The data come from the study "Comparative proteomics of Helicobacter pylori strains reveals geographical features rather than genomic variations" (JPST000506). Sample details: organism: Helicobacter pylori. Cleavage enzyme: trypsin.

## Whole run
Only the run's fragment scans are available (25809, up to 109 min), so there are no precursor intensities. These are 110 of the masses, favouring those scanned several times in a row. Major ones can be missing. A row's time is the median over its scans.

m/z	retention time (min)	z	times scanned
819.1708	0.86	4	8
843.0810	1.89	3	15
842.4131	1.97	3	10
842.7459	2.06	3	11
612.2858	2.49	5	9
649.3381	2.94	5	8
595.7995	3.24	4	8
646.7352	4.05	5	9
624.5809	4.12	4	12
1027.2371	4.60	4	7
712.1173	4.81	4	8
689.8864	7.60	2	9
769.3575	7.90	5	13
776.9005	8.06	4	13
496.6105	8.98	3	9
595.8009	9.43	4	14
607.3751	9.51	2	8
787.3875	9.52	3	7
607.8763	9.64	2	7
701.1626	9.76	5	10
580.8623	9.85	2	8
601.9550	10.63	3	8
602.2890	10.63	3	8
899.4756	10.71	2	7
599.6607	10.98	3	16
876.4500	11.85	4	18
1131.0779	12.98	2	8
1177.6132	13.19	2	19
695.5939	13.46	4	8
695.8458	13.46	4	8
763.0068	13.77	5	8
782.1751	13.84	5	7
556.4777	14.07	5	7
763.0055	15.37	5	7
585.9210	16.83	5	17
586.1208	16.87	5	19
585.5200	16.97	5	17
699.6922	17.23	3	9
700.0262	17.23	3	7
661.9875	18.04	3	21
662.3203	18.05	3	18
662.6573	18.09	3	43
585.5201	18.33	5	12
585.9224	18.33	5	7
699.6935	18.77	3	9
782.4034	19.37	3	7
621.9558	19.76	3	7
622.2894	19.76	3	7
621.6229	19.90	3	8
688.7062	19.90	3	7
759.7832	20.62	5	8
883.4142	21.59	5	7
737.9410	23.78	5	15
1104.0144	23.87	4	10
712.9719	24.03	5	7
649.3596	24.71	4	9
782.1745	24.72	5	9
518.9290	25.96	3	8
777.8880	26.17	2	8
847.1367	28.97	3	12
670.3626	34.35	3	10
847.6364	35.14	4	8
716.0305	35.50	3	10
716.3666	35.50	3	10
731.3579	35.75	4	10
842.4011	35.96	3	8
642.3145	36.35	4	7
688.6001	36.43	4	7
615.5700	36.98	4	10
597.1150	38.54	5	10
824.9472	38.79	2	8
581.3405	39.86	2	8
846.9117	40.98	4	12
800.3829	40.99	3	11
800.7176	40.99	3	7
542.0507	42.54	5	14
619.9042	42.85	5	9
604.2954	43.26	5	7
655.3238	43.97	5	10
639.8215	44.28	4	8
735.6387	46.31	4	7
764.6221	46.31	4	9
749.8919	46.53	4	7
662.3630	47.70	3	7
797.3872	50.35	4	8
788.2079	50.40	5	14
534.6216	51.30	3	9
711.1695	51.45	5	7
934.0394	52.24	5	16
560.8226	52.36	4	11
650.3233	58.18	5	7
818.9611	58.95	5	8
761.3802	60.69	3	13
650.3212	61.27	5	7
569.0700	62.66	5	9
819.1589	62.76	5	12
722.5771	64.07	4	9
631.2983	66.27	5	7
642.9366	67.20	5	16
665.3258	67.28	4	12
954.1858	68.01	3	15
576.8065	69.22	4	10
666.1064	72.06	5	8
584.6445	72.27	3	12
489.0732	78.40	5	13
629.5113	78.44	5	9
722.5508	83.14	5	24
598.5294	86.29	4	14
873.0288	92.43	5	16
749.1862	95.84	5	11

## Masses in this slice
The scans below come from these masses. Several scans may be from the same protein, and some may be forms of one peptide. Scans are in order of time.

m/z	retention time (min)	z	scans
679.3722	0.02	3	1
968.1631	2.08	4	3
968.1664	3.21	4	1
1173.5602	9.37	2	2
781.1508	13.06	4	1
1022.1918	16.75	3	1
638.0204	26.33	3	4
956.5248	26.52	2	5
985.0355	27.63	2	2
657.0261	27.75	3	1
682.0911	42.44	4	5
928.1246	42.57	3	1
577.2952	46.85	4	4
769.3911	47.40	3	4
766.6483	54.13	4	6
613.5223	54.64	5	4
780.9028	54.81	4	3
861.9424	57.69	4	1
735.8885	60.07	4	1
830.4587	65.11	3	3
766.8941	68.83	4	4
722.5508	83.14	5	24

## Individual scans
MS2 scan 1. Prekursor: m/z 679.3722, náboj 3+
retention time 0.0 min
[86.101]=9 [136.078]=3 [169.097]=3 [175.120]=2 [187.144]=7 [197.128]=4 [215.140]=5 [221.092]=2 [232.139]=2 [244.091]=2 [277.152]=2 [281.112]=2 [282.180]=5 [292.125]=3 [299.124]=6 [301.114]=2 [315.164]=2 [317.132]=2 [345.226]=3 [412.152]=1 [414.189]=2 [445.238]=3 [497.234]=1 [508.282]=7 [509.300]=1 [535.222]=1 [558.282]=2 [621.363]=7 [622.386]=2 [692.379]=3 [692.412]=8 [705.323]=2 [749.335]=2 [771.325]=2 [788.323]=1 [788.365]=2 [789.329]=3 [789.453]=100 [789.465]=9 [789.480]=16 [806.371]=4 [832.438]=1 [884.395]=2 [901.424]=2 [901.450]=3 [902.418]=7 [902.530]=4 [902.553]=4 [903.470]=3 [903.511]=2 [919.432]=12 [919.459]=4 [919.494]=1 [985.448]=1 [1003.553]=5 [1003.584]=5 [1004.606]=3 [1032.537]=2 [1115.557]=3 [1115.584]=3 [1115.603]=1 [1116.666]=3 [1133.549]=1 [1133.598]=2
Best candidate: TLYQNEGIITLPALYLGR as its M+1 isotope (prob. 0.90)
Source protein: Succinyldiaminopimelate transaminase (F7218_07455, A0A7K1P1V2)
Annotation: y7 = 789.47, y6 = 692.41, y5 = 621.36, b8-NH3 = 902.42, y4 = 508.28, a2 = 187.14, y9 = 1003.58, internal-LPA = 282.18, b2 = 215.14, b8 = 919.46, b7 = 806.37, b2-H2O = 197.13, y8 = 902.55, y10 = 1116.67, b10-H2O = 1115.58, y3 = 345.23, b7-NH3 = 789.33, Imm-Y = 136.08, b8-H2O = 901.45, internal-NEG = 301.11, y1 = 175.12, b6 = 749.34, b7-H2O = 788.37, y2 = 232.14, b10 = 1133.60, b9 = 1032.54

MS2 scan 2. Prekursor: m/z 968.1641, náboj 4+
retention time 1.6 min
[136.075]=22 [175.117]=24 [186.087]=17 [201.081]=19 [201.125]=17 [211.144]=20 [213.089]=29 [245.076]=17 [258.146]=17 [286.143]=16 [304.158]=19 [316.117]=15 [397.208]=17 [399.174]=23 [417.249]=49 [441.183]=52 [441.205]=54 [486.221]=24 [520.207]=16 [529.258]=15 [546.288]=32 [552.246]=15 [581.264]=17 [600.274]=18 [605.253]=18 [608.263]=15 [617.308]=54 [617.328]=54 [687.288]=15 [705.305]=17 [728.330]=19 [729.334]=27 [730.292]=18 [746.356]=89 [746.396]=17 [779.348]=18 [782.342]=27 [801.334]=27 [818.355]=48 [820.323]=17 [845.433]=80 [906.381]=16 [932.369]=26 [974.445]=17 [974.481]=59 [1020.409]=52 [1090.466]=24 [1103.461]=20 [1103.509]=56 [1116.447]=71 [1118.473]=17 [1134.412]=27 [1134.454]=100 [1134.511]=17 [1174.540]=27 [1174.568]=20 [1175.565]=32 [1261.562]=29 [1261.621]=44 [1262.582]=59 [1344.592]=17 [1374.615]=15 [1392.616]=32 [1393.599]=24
Best candidate: APTTENFSSDNPLADEPDLDYANMSAEEVEAEIER (prob. 0.90)
Source protein: a variant or close relative of Sensor histidine kinase CheAY (cheAY, O25153)
Annotation: y6 = 746.36, y7 = 845.43, y8 = 974.48, y9 = 1103.51, y5 = 617.33, y3 = 417.25, y12 = 1392.62, y4 = 546.29, y6-NH3 = 729.33, y1 = 175.12, Imm-Y = 136.08, y10 = 1174.57, y2 = 304.16, internal-PLAD = 397.21, y24-H2O 2+ = 1344.59, y4-NH3 = 529.26, b13 = 1374.62

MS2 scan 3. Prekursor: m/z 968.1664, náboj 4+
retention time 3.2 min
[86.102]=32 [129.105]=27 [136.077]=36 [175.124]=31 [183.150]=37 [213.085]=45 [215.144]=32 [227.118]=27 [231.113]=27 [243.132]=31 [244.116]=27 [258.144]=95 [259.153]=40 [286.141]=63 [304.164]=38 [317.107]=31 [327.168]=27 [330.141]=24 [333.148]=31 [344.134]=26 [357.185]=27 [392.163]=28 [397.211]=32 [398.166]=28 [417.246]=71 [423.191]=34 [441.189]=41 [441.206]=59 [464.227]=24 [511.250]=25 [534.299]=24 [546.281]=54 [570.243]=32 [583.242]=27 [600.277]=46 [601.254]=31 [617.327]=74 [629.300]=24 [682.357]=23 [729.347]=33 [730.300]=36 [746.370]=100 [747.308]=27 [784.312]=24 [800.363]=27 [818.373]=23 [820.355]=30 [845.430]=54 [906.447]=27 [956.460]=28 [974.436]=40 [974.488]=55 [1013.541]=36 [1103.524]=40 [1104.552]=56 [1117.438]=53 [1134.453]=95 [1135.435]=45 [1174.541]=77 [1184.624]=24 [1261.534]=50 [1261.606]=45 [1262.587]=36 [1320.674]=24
The same precursor as scan 2, but 2 min later. Recurring here: scan 2's y2, y3, y4, y5, y6, y7, y8 and y9.
Best candidate: APTTENFSSDNPLADEPDLDYANMSAEEVEAEIER (prob. 0.90)
Source protein: a variant or close relative of Sensor histidine kinase CheAY (cheAY, O25153)
Annotation: y6 = 746.37, y10 = 1174.54, y5 = 617.33, y3 = 417.25, y8 = 974.49, y7 = 845.43, y4 = 546.28, b12 = 1261.53, y11 = 1261.61, y9 = 1103.52, y2 = 304.16, Imm-Y = 136.08, y6-NH3 = 729.35, internal-PLAD = 397.21, internal-SDN = 317.11, y8-H2O = 956.46

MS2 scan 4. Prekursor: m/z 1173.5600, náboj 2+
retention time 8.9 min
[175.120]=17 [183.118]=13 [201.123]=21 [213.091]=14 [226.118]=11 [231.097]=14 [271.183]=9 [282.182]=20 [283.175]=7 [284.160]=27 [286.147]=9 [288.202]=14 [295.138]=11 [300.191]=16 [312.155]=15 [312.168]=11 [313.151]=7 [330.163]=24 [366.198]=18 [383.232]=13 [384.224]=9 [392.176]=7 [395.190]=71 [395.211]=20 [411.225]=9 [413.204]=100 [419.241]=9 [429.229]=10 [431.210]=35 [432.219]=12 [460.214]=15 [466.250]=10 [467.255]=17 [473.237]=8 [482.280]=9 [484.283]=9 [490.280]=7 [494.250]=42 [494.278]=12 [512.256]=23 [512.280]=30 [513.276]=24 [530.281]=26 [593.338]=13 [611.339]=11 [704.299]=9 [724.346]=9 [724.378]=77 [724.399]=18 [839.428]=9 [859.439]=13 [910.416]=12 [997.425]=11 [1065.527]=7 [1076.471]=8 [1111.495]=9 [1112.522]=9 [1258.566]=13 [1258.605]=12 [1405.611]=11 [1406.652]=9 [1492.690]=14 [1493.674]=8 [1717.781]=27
Best candidate: ETVTVVPGASFFNSADSFAMIR (prob. 0.99)
Source protein: Succinyl-CoA:3-ketoacid coenzyme A transferase subunit B (F7218_07415, A0A7K1P2N7)
Annotation: b4-H2O = 413.20, y6 = 724.38, b4 = 431.21, b5-H2O = 512.28, y16 = 1717.78, b5 = 530.28, b3 = 330.16, internal-VTV-H2O = 282.18, y1 = 175.12, internal-VTV = 300.19, b3-H2O = 312.16, b2-H2O = 213.09, b2 = 231.10, y2 = 288.20, y13 = 1492.69, y11 = 1258.61, b6-H2O = 611.34, internal-PGA = 226.12, y3 = 419.24, internal-PGAS = 313.15, y4 = 490.28

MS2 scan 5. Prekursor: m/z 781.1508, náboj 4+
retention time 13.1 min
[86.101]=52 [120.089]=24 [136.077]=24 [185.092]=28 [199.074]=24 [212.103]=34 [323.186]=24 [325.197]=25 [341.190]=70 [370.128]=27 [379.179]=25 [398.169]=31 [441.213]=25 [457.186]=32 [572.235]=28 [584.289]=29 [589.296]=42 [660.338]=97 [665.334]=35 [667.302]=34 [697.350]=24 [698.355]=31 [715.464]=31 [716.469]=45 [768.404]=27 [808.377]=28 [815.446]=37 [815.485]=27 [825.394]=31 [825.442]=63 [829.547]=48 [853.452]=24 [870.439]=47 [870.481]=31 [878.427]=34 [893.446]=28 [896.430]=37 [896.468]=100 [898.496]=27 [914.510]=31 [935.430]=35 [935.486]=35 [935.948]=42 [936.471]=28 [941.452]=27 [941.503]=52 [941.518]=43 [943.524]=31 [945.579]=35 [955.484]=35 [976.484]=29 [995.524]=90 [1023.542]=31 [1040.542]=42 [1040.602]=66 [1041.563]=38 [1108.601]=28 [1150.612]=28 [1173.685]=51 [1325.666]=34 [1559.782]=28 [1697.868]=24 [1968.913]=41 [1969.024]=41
Best candidate: APYTDLPIAVLVNGGSASASEIVAGALQDH[+57.0215]K (prob. 0.35); alternatively none of these (prob. 0.65)
Source protein: Peptidase S41 (B0X56_03870, A0ABD6QXG8) (or a close relative), if the peptide is right
Annotation: y8 = 896.47, y9 = 995.52, y2 = 341.19, b10 = 1041.56, y13 2+ = 698.36, b10-H2O = 1023.54, y4 = 584.29, y10 = 1108.60, y6 = 768.40, Imm-Y = 136.08, y5 = 697.35, b8-H2O = 853.45, y17 = 1697.87

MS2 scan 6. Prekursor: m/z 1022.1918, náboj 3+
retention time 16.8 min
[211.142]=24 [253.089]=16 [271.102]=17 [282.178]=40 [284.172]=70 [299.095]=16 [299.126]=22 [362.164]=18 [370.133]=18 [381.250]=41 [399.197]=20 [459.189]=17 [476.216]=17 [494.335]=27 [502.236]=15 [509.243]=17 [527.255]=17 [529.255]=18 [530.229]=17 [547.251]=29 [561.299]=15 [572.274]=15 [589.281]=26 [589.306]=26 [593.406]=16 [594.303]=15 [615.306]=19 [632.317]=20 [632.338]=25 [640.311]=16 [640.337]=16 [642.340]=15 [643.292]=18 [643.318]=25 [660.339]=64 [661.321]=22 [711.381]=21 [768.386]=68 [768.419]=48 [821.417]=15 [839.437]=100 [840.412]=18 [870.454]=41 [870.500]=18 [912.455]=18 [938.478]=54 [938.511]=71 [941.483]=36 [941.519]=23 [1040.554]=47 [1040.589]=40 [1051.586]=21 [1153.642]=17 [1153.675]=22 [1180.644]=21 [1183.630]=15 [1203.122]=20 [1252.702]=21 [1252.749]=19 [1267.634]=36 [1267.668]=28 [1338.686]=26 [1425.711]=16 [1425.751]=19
Best candidate: APYTNLPIAVLVNGGSASASEIVAGALQDHK as its M+1 isotope (prob. 0.80); alternatively APYTDLPIAVLVNGGSASASEIVAGALQDHK (prob. 0.10)
The fragments do not clearly separate these candidates.
Source protein: Peptidase S41 (B0X56_03870, A0ABD6QXG8), if the peptide is right
Annotation for the leading candidate: y8 = 839.44, y9 = 938.51, y2 = 284.17, y7 = 768.39, b6 = 660.34, internal-PIAV = 381.25, b10 = 1040.59, b5 = 547.25, y12 = 1267.67, internal-PIAVL = 494.34, y13 = 1338.69, a6 = 632.34, b6-NH3 = 643.32, b9 = 941.52, b11 = 1153.68, y11 = 1180.64, y6 = 711.38, y10 = 1051.59, y3 = 399.20, y14 = 1425.75, b12 = 1252.75, y18-H2O 2+ = 840.41, y4-H2O = 509.24, y4 = 527.26, internal-PYTN = 476.22, b5-NH3 = 530.23, y5 = 640.34, internal-PIAVLV = 593.41, y8-H2O = 821.42

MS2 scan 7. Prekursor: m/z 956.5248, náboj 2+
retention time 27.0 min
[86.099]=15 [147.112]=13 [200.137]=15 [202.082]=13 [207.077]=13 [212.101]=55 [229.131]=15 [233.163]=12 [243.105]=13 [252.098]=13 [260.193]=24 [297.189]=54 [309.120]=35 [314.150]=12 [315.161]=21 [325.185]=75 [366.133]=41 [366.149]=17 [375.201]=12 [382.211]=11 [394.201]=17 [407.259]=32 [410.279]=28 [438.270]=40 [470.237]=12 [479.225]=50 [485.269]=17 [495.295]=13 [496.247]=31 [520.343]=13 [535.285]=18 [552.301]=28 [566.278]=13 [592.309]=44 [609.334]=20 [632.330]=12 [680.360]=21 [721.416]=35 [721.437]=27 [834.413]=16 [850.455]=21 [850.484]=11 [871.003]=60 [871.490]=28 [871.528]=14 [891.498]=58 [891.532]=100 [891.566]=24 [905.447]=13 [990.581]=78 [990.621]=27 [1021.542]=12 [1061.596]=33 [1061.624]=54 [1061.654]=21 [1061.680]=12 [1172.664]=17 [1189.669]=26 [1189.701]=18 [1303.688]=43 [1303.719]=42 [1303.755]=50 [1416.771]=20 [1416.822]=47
Best candidate: GNPGGLLNQAVGLSNLFIK (prob. 0.99)
Source protein: Peptidase S41 (B0X56_03870, A0ABD6QXG8)
Annotation: y8 = 891.53, y9 = 990.58, internal-PGGL = 325.19, y17 2+ = 871.00, internal-NP = 212.10, y10 = 1061.62, b6-NH3 = 479.23, y12 = 1303.76, y13 = 1416.82, b7-NH3 = 592.31, b5-NH3 = 366.13, internal-PGGLL = 438.27, b4-NH3 = 309.12, y6 = 721.42, y3 = 407.26, b6 = 496.25, y2 = 260.19, b7 = 609.33, y11 = 1189.70, y11-NH3 = 1172.66, b9-NH3 = 834.41, Imm-L/I = 86.10, b3-NH3 = 252.10, y4 = 520.34, y1 = 147.11, internal-SN = 202.08, b10-NH3 = 905.45, b11 = 1021.54, internal-NLF = 375.20

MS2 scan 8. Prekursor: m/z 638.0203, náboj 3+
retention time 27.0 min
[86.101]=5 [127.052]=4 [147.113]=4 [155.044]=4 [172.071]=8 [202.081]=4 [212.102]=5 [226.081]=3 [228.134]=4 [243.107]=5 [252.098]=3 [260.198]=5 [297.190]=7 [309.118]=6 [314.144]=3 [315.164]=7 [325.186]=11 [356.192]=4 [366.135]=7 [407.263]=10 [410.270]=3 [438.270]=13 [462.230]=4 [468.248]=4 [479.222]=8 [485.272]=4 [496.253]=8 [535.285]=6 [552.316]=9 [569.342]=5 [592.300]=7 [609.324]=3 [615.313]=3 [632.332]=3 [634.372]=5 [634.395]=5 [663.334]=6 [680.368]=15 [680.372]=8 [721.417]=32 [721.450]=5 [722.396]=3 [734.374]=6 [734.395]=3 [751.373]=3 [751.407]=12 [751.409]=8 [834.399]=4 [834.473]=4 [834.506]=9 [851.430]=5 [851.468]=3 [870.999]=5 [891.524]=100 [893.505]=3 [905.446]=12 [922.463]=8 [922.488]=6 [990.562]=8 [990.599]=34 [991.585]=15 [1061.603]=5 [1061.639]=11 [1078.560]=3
The same neutral mass as scan 7, in a different charge state and at about the same time. Shared peaks include scan 7's y1, y2, y3, y6, y8, y9, y10 and y17 2+.
Best candidate: GNPGGLLNQAVGLSNLFIK (prob. 0.99)
Source protein: Peptidase S41 (B0X56_03870, A0ABD6QXG8)
Annotation: y8 = 891.52, y9 = 990.60, y6 = 721.42, internal-PGGLL = 438.27, b10-NH3 = 905.45, internal-PGGL = 325.19, y10 = 1061.64, y3 = 407.26, y7 = 834.51, internal-PGGLLN = 552.32, b10 = 922.46, b6-NH3 = 479.22, b2 = 172.07, b6 = 496.25, internal-LSN = 315.16, b7-NH3 = 592.30, b5-NH3 = 366.14, b4-NH3 = 309.12, y17 2+ = 871.00, internal-NQ = 243.11, b9 = 851.43, y5 = 634.40, internal-NP = 212.10, y2 = 260.20, b9-NH3 = 834.40, internal-SN = 202.08, internal-SNLF = 462.23, internal-LNQ = 356.19, y1 = 147.11, internal-LN = 228.13, b2-NH3 = 155.04, b12 = 1078.56, b7 = 609.32, b3-NH3 = 252.10, internal-NQA = 314.14

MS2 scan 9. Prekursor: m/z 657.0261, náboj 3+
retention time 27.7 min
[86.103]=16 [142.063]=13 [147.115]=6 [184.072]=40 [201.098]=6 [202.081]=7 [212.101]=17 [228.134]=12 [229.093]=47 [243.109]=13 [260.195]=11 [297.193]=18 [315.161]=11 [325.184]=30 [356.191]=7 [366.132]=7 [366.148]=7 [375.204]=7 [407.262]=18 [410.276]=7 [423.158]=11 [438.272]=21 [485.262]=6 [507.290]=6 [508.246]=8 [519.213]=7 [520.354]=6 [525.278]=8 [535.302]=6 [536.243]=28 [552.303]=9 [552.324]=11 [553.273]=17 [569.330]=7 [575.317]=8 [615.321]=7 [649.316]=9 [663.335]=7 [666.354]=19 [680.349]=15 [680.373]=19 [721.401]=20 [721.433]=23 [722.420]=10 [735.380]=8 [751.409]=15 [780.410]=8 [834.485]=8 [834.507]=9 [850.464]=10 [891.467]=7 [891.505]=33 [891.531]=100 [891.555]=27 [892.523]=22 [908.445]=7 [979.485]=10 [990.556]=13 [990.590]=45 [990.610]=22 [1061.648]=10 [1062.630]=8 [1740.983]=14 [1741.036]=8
Compared with scan 8, this peptide measures about 57.02 Da heavier. Recurring here: that scan's y1, y2, y3, y6, y7, y8, y9 and y10. Moved by the same mass: scan 8's b2 to 229.09, b6 to 553.27, b7 to 666.35, b9 to 908.45, b10 to 979.49.
Best candidate: [+57.0215]-GNPGGLLNQAVGLSNLFIK (prob. 0.70); alternatively none of these (prob. 0.30)
Source protein: Peptidase S41 (B0X56_03870, A0ABD6QXG8), if the peptide is right
Annotation: y8 = 891.53, b2 = 229.09, y9 = 990.59, internal-SN-H2O = 184.07, internal-PGGL = 325.18, b6-NH3 = 536.24, y6 = 721.43, internal-PGGLL = 438.27, b7 = 666.35, y3 = 407.26, b6 = 553.27, internal-NP = 212.10, y17 = 1740.98, internal-NQ = 243.11, internal-LN = 228.13, b5-NH3 = 423.16, y2 = 260.20, b10 = 979.49, y10 = 1061.65, y7 = 834.51, b8 = 780.41, a6 = 525.28, internal-SN = 202.08, b4-NH3 = 366.15, internal-LNQ = 356.19, internal-NLF = 375.20, b9 = 908.45, y4 = 520.35, y1 = 147.12, a2 = 201.10

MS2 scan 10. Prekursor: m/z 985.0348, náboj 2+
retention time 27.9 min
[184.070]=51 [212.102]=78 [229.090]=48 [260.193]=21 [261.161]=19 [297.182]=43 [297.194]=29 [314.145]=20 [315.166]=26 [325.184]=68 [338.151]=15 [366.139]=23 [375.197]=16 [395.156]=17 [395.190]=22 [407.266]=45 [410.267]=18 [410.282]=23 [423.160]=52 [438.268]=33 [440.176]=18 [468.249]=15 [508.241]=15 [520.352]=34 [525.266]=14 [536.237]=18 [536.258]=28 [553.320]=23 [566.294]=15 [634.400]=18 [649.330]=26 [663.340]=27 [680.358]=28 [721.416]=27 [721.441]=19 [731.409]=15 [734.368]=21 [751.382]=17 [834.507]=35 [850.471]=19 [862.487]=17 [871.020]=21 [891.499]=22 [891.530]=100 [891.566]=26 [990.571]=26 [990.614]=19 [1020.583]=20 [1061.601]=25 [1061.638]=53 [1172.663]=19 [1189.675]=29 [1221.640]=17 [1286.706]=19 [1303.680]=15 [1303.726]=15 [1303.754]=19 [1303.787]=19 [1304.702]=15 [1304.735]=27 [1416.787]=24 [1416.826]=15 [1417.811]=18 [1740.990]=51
Compared with scan 8, the neutral mass is about 57.02 Da heavier. The peaks in common include that scan's y2, y3, y5, y6, y7, y8, y9 and y10. Shifted by that mass: scan 8's b2 to 229.09.
Best candidate: [+57.0215]-GNPGGLLNQAVGLSNLFIK (prob. 0.60); alternatively none of these (prob. 0.40)
Source protein: Peptidase S41 (B0X56_03870, A0ABD6QXG8), if the peptide is right
Annotation: y8 = 891.53, internal-NP = 212.10, y10 = 1061.64, b5-NH3 = 423.16, y17 = 1740.99, b2 = 229.09, y3 = 407.27, y7 = 834.51, y4 = 520.35, internal-PGGLL = 438.27, y11 = 1189.68, y6 = 721.42, b7-NH3 = 649.33, internal-LSN = 315.17, b4-NH3 = 366.14, y2 = 260.19, y17 2+ = 871.02, internal-NQA = 314.15, y12-NH3 = 1286.71, internal-LF = 261.16, y9 = 990.61, y11-NH3 = 1172.66, b6-NH3 = 536.24, y5 = 634.40, y17-NH3 2+ = 862.49, y12 = 1303.73, y13 = 1416.83

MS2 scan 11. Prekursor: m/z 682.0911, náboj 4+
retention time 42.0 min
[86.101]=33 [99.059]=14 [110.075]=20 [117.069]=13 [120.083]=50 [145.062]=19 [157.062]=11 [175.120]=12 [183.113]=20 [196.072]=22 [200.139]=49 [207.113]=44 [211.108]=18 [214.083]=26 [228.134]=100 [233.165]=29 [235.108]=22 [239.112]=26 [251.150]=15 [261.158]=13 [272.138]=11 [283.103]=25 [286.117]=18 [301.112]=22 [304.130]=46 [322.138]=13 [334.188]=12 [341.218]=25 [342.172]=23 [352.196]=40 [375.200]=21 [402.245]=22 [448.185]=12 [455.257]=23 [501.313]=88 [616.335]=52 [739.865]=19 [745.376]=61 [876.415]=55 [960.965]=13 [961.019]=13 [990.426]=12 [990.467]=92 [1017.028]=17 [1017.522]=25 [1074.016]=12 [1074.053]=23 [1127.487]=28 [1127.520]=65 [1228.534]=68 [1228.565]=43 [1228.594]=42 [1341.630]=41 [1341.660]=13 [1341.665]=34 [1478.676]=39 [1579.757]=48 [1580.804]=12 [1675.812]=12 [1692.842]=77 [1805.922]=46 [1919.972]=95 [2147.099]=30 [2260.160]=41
Best candidate: GSSSFLNLNILTHLTHNMEDVLNR (prob. 0.99)
Source protein: Sensor histidine kinase CheAY (cheAY, O25153)
Annotation: internal-LN = 228.13, y16 = 1919.97, y8 = 990.47, y4 = 501.31, y14 = 1692.84, y9 = 1127.52, y6 = 745.38, y7 = 876.42, y5 = 616.34, Imm-F = 120.08, internal-LN-CO = 200.14, y13 = 1579.76, internal-SSF-H2O = 304.13, y15 = 1805.92, internal-SF-CO = 207.11, y10 = 1228.57, y19 = 2260.16, internal-LTH = 352.20, y18 = 2147.10, internal-FL-CO = 233.17, b3-H2O = 214.08, internal-TH = 239.11, y17 2+ isotope = 1017.52, internal-LNL = 341.22, internal-LNLN = 455.26, y18 2+ = 1074.05, y3 = 402.25, b4-H2O = 301.11, internal-SF = 235.11, internal-FLN = 375.20, b2 = 145.06, y12 2+ = 739.87, y17 2+ = 1017.03, internal-HL = 251.15, y11 = 1341.66, internal-FL = 261.16, internal-SSF = 322.14, b5-H2O = 448.19, y1 = 175.12, y14-NH3 = 1675.81, internal-LTH-H2O = 334.19, y2-NH3 = 272.14

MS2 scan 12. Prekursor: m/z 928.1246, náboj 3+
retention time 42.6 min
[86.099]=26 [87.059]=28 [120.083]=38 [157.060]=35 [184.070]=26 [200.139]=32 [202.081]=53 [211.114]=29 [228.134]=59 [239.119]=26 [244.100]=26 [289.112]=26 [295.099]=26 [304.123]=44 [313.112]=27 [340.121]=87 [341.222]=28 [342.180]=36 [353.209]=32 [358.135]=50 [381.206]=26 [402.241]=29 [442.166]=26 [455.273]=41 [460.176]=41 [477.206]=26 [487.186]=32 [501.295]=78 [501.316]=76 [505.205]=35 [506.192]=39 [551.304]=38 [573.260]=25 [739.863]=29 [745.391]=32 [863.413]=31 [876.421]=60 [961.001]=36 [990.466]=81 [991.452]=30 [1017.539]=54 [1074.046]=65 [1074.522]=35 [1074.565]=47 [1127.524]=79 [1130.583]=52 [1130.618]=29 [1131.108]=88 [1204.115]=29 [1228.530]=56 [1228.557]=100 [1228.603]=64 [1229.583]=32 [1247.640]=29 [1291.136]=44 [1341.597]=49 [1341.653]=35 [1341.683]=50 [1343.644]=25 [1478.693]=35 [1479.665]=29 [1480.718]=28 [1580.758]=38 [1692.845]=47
Compared with scan 11, this peptide measures about 57.02 Da heavier. Shared peaks include that scan's y7, y8, y9, y10, y11, y12 2+, y14 and y18 2+. Moved by the same mass: scan 11's b2 to 202.08.
Best candidate: [+57.0215]-GSSSFLNLNILTHLTHNMEDVLNR (prob. 0.70); alternatively none of these (prob. 0.30)
Source protein: Sensor histidine kinase CheAY (cheAY, O25153), if the peptide is right
Annotation: y10 = 1228.56, y8 = 990.47, y9 = 1127.52, y4 = 501.32, y18 2+ = 1074.05, y7 = 876.42, b2 = 202.08, y19 2+ = 1130.58, b4-H2O = 358.14, y14 = 1692.85, Imm-F = 120.08, b5-H2O = 505.21, y11 = 1341.65, y12 = 1478.69, y6 = 745.39, b8 = 863.41, b22 2+ = 1247.64, y3 = 402.24, y12 2+ = 739.86, y20 2+ = 1204.12, Imm-L/I = 86.10, b2-H2O = 184.07, b3 = 289.11

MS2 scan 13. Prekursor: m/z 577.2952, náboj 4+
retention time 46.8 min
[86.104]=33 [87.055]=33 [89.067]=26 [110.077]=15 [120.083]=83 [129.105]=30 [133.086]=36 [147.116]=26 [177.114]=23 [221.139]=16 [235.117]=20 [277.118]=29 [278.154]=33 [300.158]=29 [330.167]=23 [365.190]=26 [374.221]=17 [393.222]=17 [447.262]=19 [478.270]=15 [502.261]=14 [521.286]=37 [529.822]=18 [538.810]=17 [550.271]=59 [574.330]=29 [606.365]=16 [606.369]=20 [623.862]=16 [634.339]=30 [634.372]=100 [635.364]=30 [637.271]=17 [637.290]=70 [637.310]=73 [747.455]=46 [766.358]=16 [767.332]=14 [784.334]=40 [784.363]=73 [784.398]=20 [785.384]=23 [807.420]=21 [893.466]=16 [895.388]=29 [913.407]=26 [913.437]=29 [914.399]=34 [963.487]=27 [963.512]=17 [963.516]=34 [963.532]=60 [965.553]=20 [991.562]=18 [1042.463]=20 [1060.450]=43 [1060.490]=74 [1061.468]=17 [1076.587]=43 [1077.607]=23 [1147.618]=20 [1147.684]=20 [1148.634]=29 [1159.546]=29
Best candidate: GVVHQLITDLAVFEFSSNAMK (prob. 0.99)
Source protein: a variant or close relative of Succinyl-CoA:3-ketoacid coenzyme A transferase subunit B (F7218_07415, A0A7K1P2N7)
Annotation: b6 = 634.37, Imm-F = 120.08, y9 = 1060.49, y7 = 784.36, y6 = 637.29, b9 = 963.53, y5 = 550.27, b7 = 747.46, b5 = 521.29, Imm-N = 87.06, y2 = 278.15, a2 = 129.11, internal-FE = 277.12, internal-DLA = 300.16, b11 2+ = 574.33, y8-H2O = 895.39, y10 = 1159.55, y8 = 913.41, internal-ITD = 330.17, y9-H2O = 1042.46, b10 2+ = 538.81, b4 = 393.22, b12 2+ = 623.86, y7-H2O = 766.36, y16 2+ = 893.47, y7-NH3 = 767.33

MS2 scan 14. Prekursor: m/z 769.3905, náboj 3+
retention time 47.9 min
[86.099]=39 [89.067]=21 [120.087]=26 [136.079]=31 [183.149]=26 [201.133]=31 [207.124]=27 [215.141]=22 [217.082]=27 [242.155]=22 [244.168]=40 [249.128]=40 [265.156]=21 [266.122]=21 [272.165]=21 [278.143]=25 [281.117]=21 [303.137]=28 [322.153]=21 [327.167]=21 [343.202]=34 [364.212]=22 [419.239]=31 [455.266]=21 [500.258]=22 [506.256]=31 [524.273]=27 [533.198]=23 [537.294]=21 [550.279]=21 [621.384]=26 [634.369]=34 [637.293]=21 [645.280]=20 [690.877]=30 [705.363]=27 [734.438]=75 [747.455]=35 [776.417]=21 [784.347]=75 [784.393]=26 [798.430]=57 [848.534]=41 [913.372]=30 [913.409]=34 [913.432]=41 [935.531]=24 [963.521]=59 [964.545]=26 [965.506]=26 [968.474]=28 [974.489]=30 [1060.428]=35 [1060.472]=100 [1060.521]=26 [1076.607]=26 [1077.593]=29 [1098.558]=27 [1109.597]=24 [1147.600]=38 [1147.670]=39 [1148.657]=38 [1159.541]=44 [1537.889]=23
The same neutral mass as scan 13, in a different charge state. The peaks in common include that scan's b6, b7, b9, y6, y8, y9 and y10.
Best candidate: GVVHQLITDLAVFEFSSNAMK (prob. 0.90)
Source protein: a variant or close relative of Succinyl-CoA:3-ketoacid coenzyme A transferase subunit B (F7218_07415, A0A7K1P2N7)
Annotation: y9 = 1060.47, b9 = 963.52, y10 = 1159.54, Imm-L/I = 86.10, b7 = 747.46, b6 = 634.37, y8 = 913.41, b10 = 1076.61, a9 = 935.53, y6 = 637.29

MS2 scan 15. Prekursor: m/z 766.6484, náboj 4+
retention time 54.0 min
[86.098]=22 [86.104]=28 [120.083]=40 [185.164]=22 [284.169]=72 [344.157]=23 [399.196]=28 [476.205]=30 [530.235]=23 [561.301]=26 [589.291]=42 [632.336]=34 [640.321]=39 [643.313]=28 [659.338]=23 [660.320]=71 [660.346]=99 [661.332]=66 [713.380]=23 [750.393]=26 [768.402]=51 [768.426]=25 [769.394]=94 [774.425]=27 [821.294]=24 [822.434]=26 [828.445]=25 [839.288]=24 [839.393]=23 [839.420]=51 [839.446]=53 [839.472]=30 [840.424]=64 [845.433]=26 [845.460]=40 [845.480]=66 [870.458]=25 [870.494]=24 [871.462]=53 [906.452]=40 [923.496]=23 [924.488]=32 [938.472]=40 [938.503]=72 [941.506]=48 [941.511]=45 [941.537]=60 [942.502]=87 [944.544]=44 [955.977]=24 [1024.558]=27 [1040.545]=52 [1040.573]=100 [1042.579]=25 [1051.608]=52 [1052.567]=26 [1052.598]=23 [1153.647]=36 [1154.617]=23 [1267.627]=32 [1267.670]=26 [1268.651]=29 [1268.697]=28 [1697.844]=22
Best candidate: APYTNLPIAVLVNGGSASASEIVAGALQDHK (prob. 0.99)
Source protein: Peptidase S41 (B0X56_03870, A0ABD6QXG8)
Annotation: b10 = 1040.57, b6 = 660.35, y9 = 938.50, y2 = 284.17, y13-NH3 2+ = 661.33, y18-H2O 2+ = 840.42, y8 = 839.45, y10 = 1051.61, y7 = 768.40, b9 = 941.51, y19 2+ = 906.45, b11 = 1153.65, a6 = 632.34, b9-NH3 = 924.49, b6-NH3 = 643.31, y3 = 399.20, y12 = 1267.67, y7-H2O = 750.39, b8 = 870.46, y20 2+ = 955.98, b9-H2O = 923.50, y14 2+ = 713.38, y18 = 1697.84, Imm-L/I = 86.10

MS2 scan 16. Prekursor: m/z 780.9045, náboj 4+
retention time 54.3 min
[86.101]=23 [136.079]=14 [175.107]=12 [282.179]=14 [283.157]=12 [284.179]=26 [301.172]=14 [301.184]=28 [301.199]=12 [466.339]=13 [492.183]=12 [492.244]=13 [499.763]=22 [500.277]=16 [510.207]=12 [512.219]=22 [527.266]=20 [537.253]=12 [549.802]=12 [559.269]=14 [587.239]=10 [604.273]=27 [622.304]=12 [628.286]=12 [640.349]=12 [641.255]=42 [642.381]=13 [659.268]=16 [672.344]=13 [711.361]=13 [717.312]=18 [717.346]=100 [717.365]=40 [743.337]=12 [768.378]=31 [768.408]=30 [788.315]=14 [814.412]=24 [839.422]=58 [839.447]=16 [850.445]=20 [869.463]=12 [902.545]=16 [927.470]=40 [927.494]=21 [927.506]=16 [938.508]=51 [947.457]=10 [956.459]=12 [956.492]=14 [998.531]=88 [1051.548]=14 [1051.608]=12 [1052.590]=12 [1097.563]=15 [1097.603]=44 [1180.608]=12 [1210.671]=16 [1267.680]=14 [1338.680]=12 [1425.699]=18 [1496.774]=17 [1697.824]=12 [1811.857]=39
Compared with scan 15, the neutral mass is about 57.02 Da heavier. The peaks in common include scan 15's y7, y8, y9, y10, y12 and y18. Moved by the same mass: scan 15's b6 to 717.37, b8 to 927.49, b9 to 998.53, b10 to 1097.60, b11 to 1210.67.
Best candidate: [+57.0215]-APYTNLPIAVLVNGGSASASEIVAGALQDHK (prob. 0.70); alternatively none of these (prob. 0.30)
Source protein: Peptidase S41 (B0X56_03870, A0ABD6QXG8), if the peptide is right
Annotation: b9 = 998.53, y9 = 938.51, b10 = 1097.60, b6 = 717.37, y19 = 1811.86, y7 = 768.41, b5 = 604.27, b7 = 814.41, b8 = 927.49, y4 = 527.27, y15 = 1496.77, y8 = 839.45, b11 = 1210.67, y23 2+ = 1097.56, y12 = 1267.68, internal-YTNL = 492.24, y18 = 1697.82, y13 = 1338.68, y5 = 640.35, y10 = 1051.61, y20-NH3 2+ = 947.46, b5-NH3 = 587.24

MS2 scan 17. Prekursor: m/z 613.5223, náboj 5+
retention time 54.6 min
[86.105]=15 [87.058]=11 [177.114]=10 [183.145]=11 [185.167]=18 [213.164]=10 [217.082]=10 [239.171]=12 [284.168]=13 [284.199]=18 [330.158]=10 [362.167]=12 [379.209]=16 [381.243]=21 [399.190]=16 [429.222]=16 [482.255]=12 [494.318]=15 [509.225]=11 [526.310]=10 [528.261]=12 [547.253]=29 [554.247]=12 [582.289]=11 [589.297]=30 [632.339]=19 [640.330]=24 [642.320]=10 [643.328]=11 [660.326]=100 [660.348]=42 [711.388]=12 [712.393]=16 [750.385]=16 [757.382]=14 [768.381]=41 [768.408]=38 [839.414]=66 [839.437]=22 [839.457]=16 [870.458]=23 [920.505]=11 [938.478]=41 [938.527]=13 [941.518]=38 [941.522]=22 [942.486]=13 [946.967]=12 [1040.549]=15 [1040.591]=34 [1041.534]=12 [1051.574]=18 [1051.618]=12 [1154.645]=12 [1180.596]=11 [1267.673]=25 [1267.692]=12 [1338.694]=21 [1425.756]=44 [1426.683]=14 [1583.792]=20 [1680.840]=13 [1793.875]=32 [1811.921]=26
The same neutral mass as scan 15, at another charge. Shared peaks include scan 15's b8, b9, b10, y2, y7, y8 and y12.
Best candidate: APYTNLPIAVLVNGGSASASEIVAGALQDHK (prob. 0.99)
Source protein: Peptidase S41 (B0X56_03870, A0ABD6QXG8)
Annotation: b6 = 660.33, y14 = 1425.76, y7 = 768.41, b9 = 941.52, b10 = 1040.59, y19-H2O = 1793.88, internal-PYTNL = 589.30, b5 = 547.25, y19 = 1811.92, y12 = 1267.67, y5 = 640.33, b8 = 870.46, y8 = 839.44, y13 = 1338.69, y16 = 1583.79, a6 = 632.34, internal-IAV = 284.20, y10 = 1051.57, y7-H2O = 750.39, b7 = 757.38, y18-NH3 = 1680.84, y2 = 284.17, y20-H2O 2+ = 946.97, y6 = 711.39, y9-H2O = 920.51, b6-H2O = 642.32, internal-SE = 217.08

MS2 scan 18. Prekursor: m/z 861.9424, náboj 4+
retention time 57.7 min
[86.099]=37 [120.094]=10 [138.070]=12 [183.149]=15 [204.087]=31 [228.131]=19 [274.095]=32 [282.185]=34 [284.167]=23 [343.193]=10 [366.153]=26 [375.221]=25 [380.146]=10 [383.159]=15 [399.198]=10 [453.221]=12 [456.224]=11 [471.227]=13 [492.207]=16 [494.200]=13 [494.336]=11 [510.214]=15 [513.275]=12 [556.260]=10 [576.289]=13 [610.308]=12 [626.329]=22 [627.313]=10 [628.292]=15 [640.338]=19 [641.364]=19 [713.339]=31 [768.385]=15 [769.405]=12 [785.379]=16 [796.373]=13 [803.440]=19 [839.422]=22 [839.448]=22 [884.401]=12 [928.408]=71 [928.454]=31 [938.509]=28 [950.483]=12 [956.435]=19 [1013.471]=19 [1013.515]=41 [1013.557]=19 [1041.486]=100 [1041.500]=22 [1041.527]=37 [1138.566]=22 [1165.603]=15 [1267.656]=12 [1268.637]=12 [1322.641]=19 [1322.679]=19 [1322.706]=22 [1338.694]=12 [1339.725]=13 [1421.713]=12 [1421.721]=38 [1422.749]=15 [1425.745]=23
Best candidate: AN[-17.0265]GRAPYTNLPIAVLVNGGSASASEIVAGALQDHK (prob. 0.35); alternatively none of these (prob. 0.65)
Source protein: Peptidase S41 (B0X56_03870, A0ABD6QXG8), if the peptide is right
Annotation: a10 = 1013.52, b7 = 713.34, y9 = 938.51, y2 = 284.17, y14 = 1425.75, b11 = 1138.57, y8 = 839.45, b12 2+ = 626.33, b10 = 1041.50, y5 = 640.34, internal-VAG = 228.13, b13 = 1322.68, y7 = 768.39, b8-H2O = 796.37, b5 = 453.22, y12 = 1267.66, y13 = 1338.69, internal-PIAVL = 494.34, y3 = 399.20

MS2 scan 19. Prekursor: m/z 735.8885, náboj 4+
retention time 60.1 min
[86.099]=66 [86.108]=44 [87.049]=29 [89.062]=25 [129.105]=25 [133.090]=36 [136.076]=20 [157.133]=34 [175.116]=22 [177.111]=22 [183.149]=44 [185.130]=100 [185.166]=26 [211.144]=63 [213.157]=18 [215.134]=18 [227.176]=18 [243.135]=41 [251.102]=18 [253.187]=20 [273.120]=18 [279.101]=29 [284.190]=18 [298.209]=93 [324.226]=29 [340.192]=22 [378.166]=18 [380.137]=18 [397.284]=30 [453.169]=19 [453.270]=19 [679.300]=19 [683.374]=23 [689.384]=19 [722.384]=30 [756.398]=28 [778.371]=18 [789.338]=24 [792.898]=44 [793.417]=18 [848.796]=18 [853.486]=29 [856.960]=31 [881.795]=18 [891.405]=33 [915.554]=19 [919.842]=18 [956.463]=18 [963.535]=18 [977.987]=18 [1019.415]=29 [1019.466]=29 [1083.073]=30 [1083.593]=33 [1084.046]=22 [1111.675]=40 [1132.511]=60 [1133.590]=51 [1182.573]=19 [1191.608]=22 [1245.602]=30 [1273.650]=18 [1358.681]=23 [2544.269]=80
Best candidate: LALVYDTPLLEKPLEIIETYRENHA (prob. 0.90)
Source protein: Succinyldiaminopimelate transaminase (F7218_07455, A0A7K1P1V2)
Annotation: b2 = 185.13, b3 = 298.21, y21 = 2544.27, y9 = 1132.51, y19 2+ = 1133.59, y13 2+ = 792.90, a2 = 157.13, y14 2+ = 856.96, y18 3+ = 722.38, b4 = 397.28, y18 2+ = 1083.07, y10 = 1245.60, internal-PLL = 324.23, y8 = 1019.47, Imm-Y = 136.08, y4-NH3 = 453.17, internal-PLLE = 453.27, y22 3+ = 881.80, y16 2+ = 977.99

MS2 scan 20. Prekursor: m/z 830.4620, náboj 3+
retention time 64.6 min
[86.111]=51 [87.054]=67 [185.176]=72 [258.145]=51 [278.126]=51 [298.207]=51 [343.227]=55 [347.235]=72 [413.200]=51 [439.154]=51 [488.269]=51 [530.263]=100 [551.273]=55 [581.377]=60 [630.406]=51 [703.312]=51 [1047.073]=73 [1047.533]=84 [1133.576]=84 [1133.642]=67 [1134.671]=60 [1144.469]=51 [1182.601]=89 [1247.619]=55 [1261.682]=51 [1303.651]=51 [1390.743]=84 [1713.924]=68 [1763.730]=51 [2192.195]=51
Best candidate: LALVYDTPLLEKPLEIIETYR (prob. 0.60); alternatively none of these (prob. 0.40)
Source protein: Succinyldiaminopimelate transaminase (F7218_07455, A0A7K1P1V2), if the peptide is right
Annotation: y11 = 1390.74, y17 2+ = 1047.07, y9 = 1133.64, b3 = 298.21, y18 = 2192.20

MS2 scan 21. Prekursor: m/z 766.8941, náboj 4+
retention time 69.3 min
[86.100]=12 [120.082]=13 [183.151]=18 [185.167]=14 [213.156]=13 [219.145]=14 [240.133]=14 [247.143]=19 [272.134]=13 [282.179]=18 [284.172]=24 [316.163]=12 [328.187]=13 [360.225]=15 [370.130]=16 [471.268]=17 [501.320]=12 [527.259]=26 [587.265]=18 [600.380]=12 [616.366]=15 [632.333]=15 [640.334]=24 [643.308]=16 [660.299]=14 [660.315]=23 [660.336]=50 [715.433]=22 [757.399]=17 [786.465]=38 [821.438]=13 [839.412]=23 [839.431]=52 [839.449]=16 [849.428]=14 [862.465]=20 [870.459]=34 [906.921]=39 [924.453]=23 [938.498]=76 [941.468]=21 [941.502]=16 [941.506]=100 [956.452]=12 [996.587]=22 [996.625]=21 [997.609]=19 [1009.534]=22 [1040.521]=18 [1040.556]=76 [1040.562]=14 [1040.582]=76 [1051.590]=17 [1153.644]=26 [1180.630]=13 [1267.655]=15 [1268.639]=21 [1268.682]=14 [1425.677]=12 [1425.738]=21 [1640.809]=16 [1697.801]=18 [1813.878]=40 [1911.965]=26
Best candidate: APYTNLPIAVLVNGGSASASEIVAGALQDHK as its M+1 isotope (prob. 0.90)
Source protein: Peptidase S41 (B0X56_03870, A0ABD6QXG8)
Annotation: b9 = 941.51, y9 = 938.50, b10 = 1040.58, y8 = 839.43, b6 = 660.34, b8 = 870.46, y4 = 527.26, b11 = 1153.64, y2 = 284.17, y5 = 640.33, y14 = 1425.74, internal-PIA = 282.18, b7 = 757.40, y10 = 1051.59, b6-NH3 = 643.31, y17 = 1640.81, y12 = 1267.66, y18 2+ = 849.43, y8-H2O = 821.44, y11 = 1180.63

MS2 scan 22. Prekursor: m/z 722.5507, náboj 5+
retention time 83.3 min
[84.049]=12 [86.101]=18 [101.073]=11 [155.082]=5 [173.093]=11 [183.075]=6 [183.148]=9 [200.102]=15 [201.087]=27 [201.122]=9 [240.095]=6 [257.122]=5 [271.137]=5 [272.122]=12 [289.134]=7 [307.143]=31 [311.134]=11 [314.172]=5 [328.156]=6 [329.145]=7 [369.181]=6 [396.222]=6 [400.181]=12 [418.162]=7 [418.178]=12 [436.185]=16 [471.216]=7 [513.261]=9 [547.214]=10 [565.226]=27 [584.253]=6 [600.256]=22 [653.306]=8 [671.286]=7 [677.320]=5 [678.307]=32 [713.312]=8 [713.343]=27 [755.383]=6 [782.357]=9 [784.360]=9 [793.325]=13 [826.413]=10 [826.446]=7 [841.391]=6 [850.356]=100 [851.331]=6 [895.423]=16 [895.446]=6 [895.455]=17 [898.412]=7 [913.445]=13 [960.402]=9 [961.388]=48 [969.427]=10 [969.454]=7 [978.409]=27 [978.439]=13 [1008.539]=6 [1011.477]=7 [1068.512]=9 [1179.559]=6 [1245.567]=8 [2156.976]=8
Best candidate: AEAQAEILSLAQQVANNFHSIQGPIQGDLEEC[+57.0215]K (prob. 0.75); alternatively none of these (prob. 0.25)
Annotation: y7 = 850.36, y8-NH3 = 961.39, y5 = 678.31, y2 = 307.14, y4 = 565.23, b2 = 201.09, y8 = 978.41, b7 = 713.34, b6 = 600.26, b9-H2O = 895.46, y3 = 436.19, internal-AQ = 200.10, y6 = 793.33, b9 = 913.45, b4 = 400.18, y3-H2O = 418.18, b3 = 272.12, a2 = 173.09, internal-EAQ-H2O = 311.13, b8 = 826.41, y4-H2O = 547.21, y8-H2O = 960.40, internal-LS = 201.12, y11 = 1245.57, y19 = 2156.98, internal-EAQ = 329.15, b5 = 471.22, b10-H2O = 1008.54, b2-H2O = 183.08, internal-IQGP = 396.22, internal-GP = 155.08, internal-AEI = 314.17, internal-QQ = 257.12, internal-AQA = 271.14

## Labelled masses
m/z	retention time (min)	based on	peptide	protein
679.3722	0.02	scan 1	TLYQNEGIITLPALYLGR as its M+1 isotope	Succinyldiaminopimelate transaminase (A0A7K1P1V2)
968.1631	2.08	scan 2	APTTENFSSDNPLADEPDLDYANMSAEEVEAEIER	a variant or close relative of cheAY
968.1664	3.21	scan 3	APTTENFSSDNPLADEPDLDYANMSAEEVEAEIER	a variant or close relative of cheAY
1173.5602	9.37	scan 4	ETVTVVPGASFFNSADSFAMIR	Succinyl-CoA:3-ketoacid coenzyme A transferase subunit B (A0A7K1P2N7)
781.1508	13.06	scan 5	APYTDLPIAVLVNGGSASASEIVAGALQDH[+57.0215]K (only a guess)	Peptidase S41 (A0ABD6QXG8) (or a close relative), if the peptide is right
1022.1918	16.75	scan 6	APYTNLPIAVLVNGGSASASEIVAGALQDHK as its M+1 isotope (uncertain)	Peptidase S41 (A0ABD6QXG8), if the peptide is right
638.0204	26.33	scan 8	GNPGGLLNQAVGLSNLFIK	Peptidase S41 (A0ABD6QXG8)
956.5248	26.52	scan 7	GNPGGLLNQAVGLSNLFIK	Peptidase S41 (A0ABD6QXG8)
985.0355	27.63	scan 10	[+57.0215]-GNPGGLLNQAVGLSNLFIK (uncertain)	Peptidase S41 (A0ABD6QXG8), if the peptide is right
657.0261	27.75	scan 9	[+57.0215]-GNPGGLLNQAVGLSNLFIK (uncertain)	Peptidase S41 (A0ABD6QXG8), if the peptide is right
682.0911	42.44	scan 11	GSSSFLNLNILTHLTHNMEDVLNR	cheAY
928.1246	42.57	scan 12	[+57.0215]-GSSSFLNLNILTHLTHNMEDVLNR (uncertain)	cheAY, if the peptide is right
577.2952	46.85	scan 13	GVVHQLITDLAVFEFSSNAMK	a variant or close relative of Succinyl-CoA:3-ketoacid coenzyme A transferase subunit B (A0A7K1P2N7)
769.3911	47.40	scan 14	GVVHQLITDLAVFEFSSNAMK	a variant or close relative of Succinyl-CoA:3-ketoacid coenzyme A transferase subunit B (A0A7K1P2N7)
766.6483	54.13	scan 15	APYTNLPIAVLVNGGSASASEIVAGALQDHK	Peptidase S41 (A0ABD6QXG8)
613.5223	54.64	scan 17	APYTNLPIAVLVNGGSASASEIVAGALQDHK	Peptidase S41 (A0ABD6QXG8)
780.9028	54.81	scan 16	[+57.0215]-APYTNLPIAVLVNGGSASASEIVAGALQDHK (uncertain)	Peptidase S41 (A0ABD6QXG8), if the peptide is right
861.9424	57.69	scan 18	AN[-17.0265]GRAPYTNLPIAVLVNGGSASASEIVAGALQDHK (only a guess)	Peptidase S41 (A0ABD6QXG8), if the peptide is right
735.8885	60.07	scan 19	LALVYDTPLLEKPLEIIETYRENHA	Succinyldiaminopimelate transaminase (A0A7K1P1V2)
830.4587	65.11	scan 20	LALVYDTPLLEKPLEIIETYR (uncertain)	Succinyldiaminopimelate transaminase (A0A7K1P1V2), if the peptide is right
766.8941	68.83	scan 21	APYTNLPIAVLVNGGSASASEIVAGALQDHK as its M+1 isotope	Peptidase S41 (A0ABD6QXG8)
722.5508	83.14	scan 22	AEAQAEILSLAQQVANNFHSIQGPIQGDLEEC[+57.0215]K (uncertain)	-

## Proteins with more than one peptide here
- Scans 1 and 19: 2 peptides of Succinyldiaminopimelate transaminase (F7218_07455, A0A7K1P1V2). These scans cover residues 324-341 and 351-375 of its 375 residues. Scan 20 may belong here too.
- Scans 2, 3 and 11: 2 peptides of Sensor histidine kinase CheAY (cheAY, O25153) or of its close relatives. Scan 12 may belong here too.
- Scans 4, 13 and 14: 2 peptides of Succinyl-CoA:3-ketoacid coenzyme A transferase subunit B (F7218_07415, A0A7K1P2N7) or of its close relatives.
- Scans 7, 8, 15, 17 and 21: 2 peptides of Peptidase S41 (B0X56_03870, A0ABD6QXG8). These scans cover residues 246-264 and 288-318 of its 459 residues. Scans 5, 6, 9, 10, 16 and 18 may belong here too.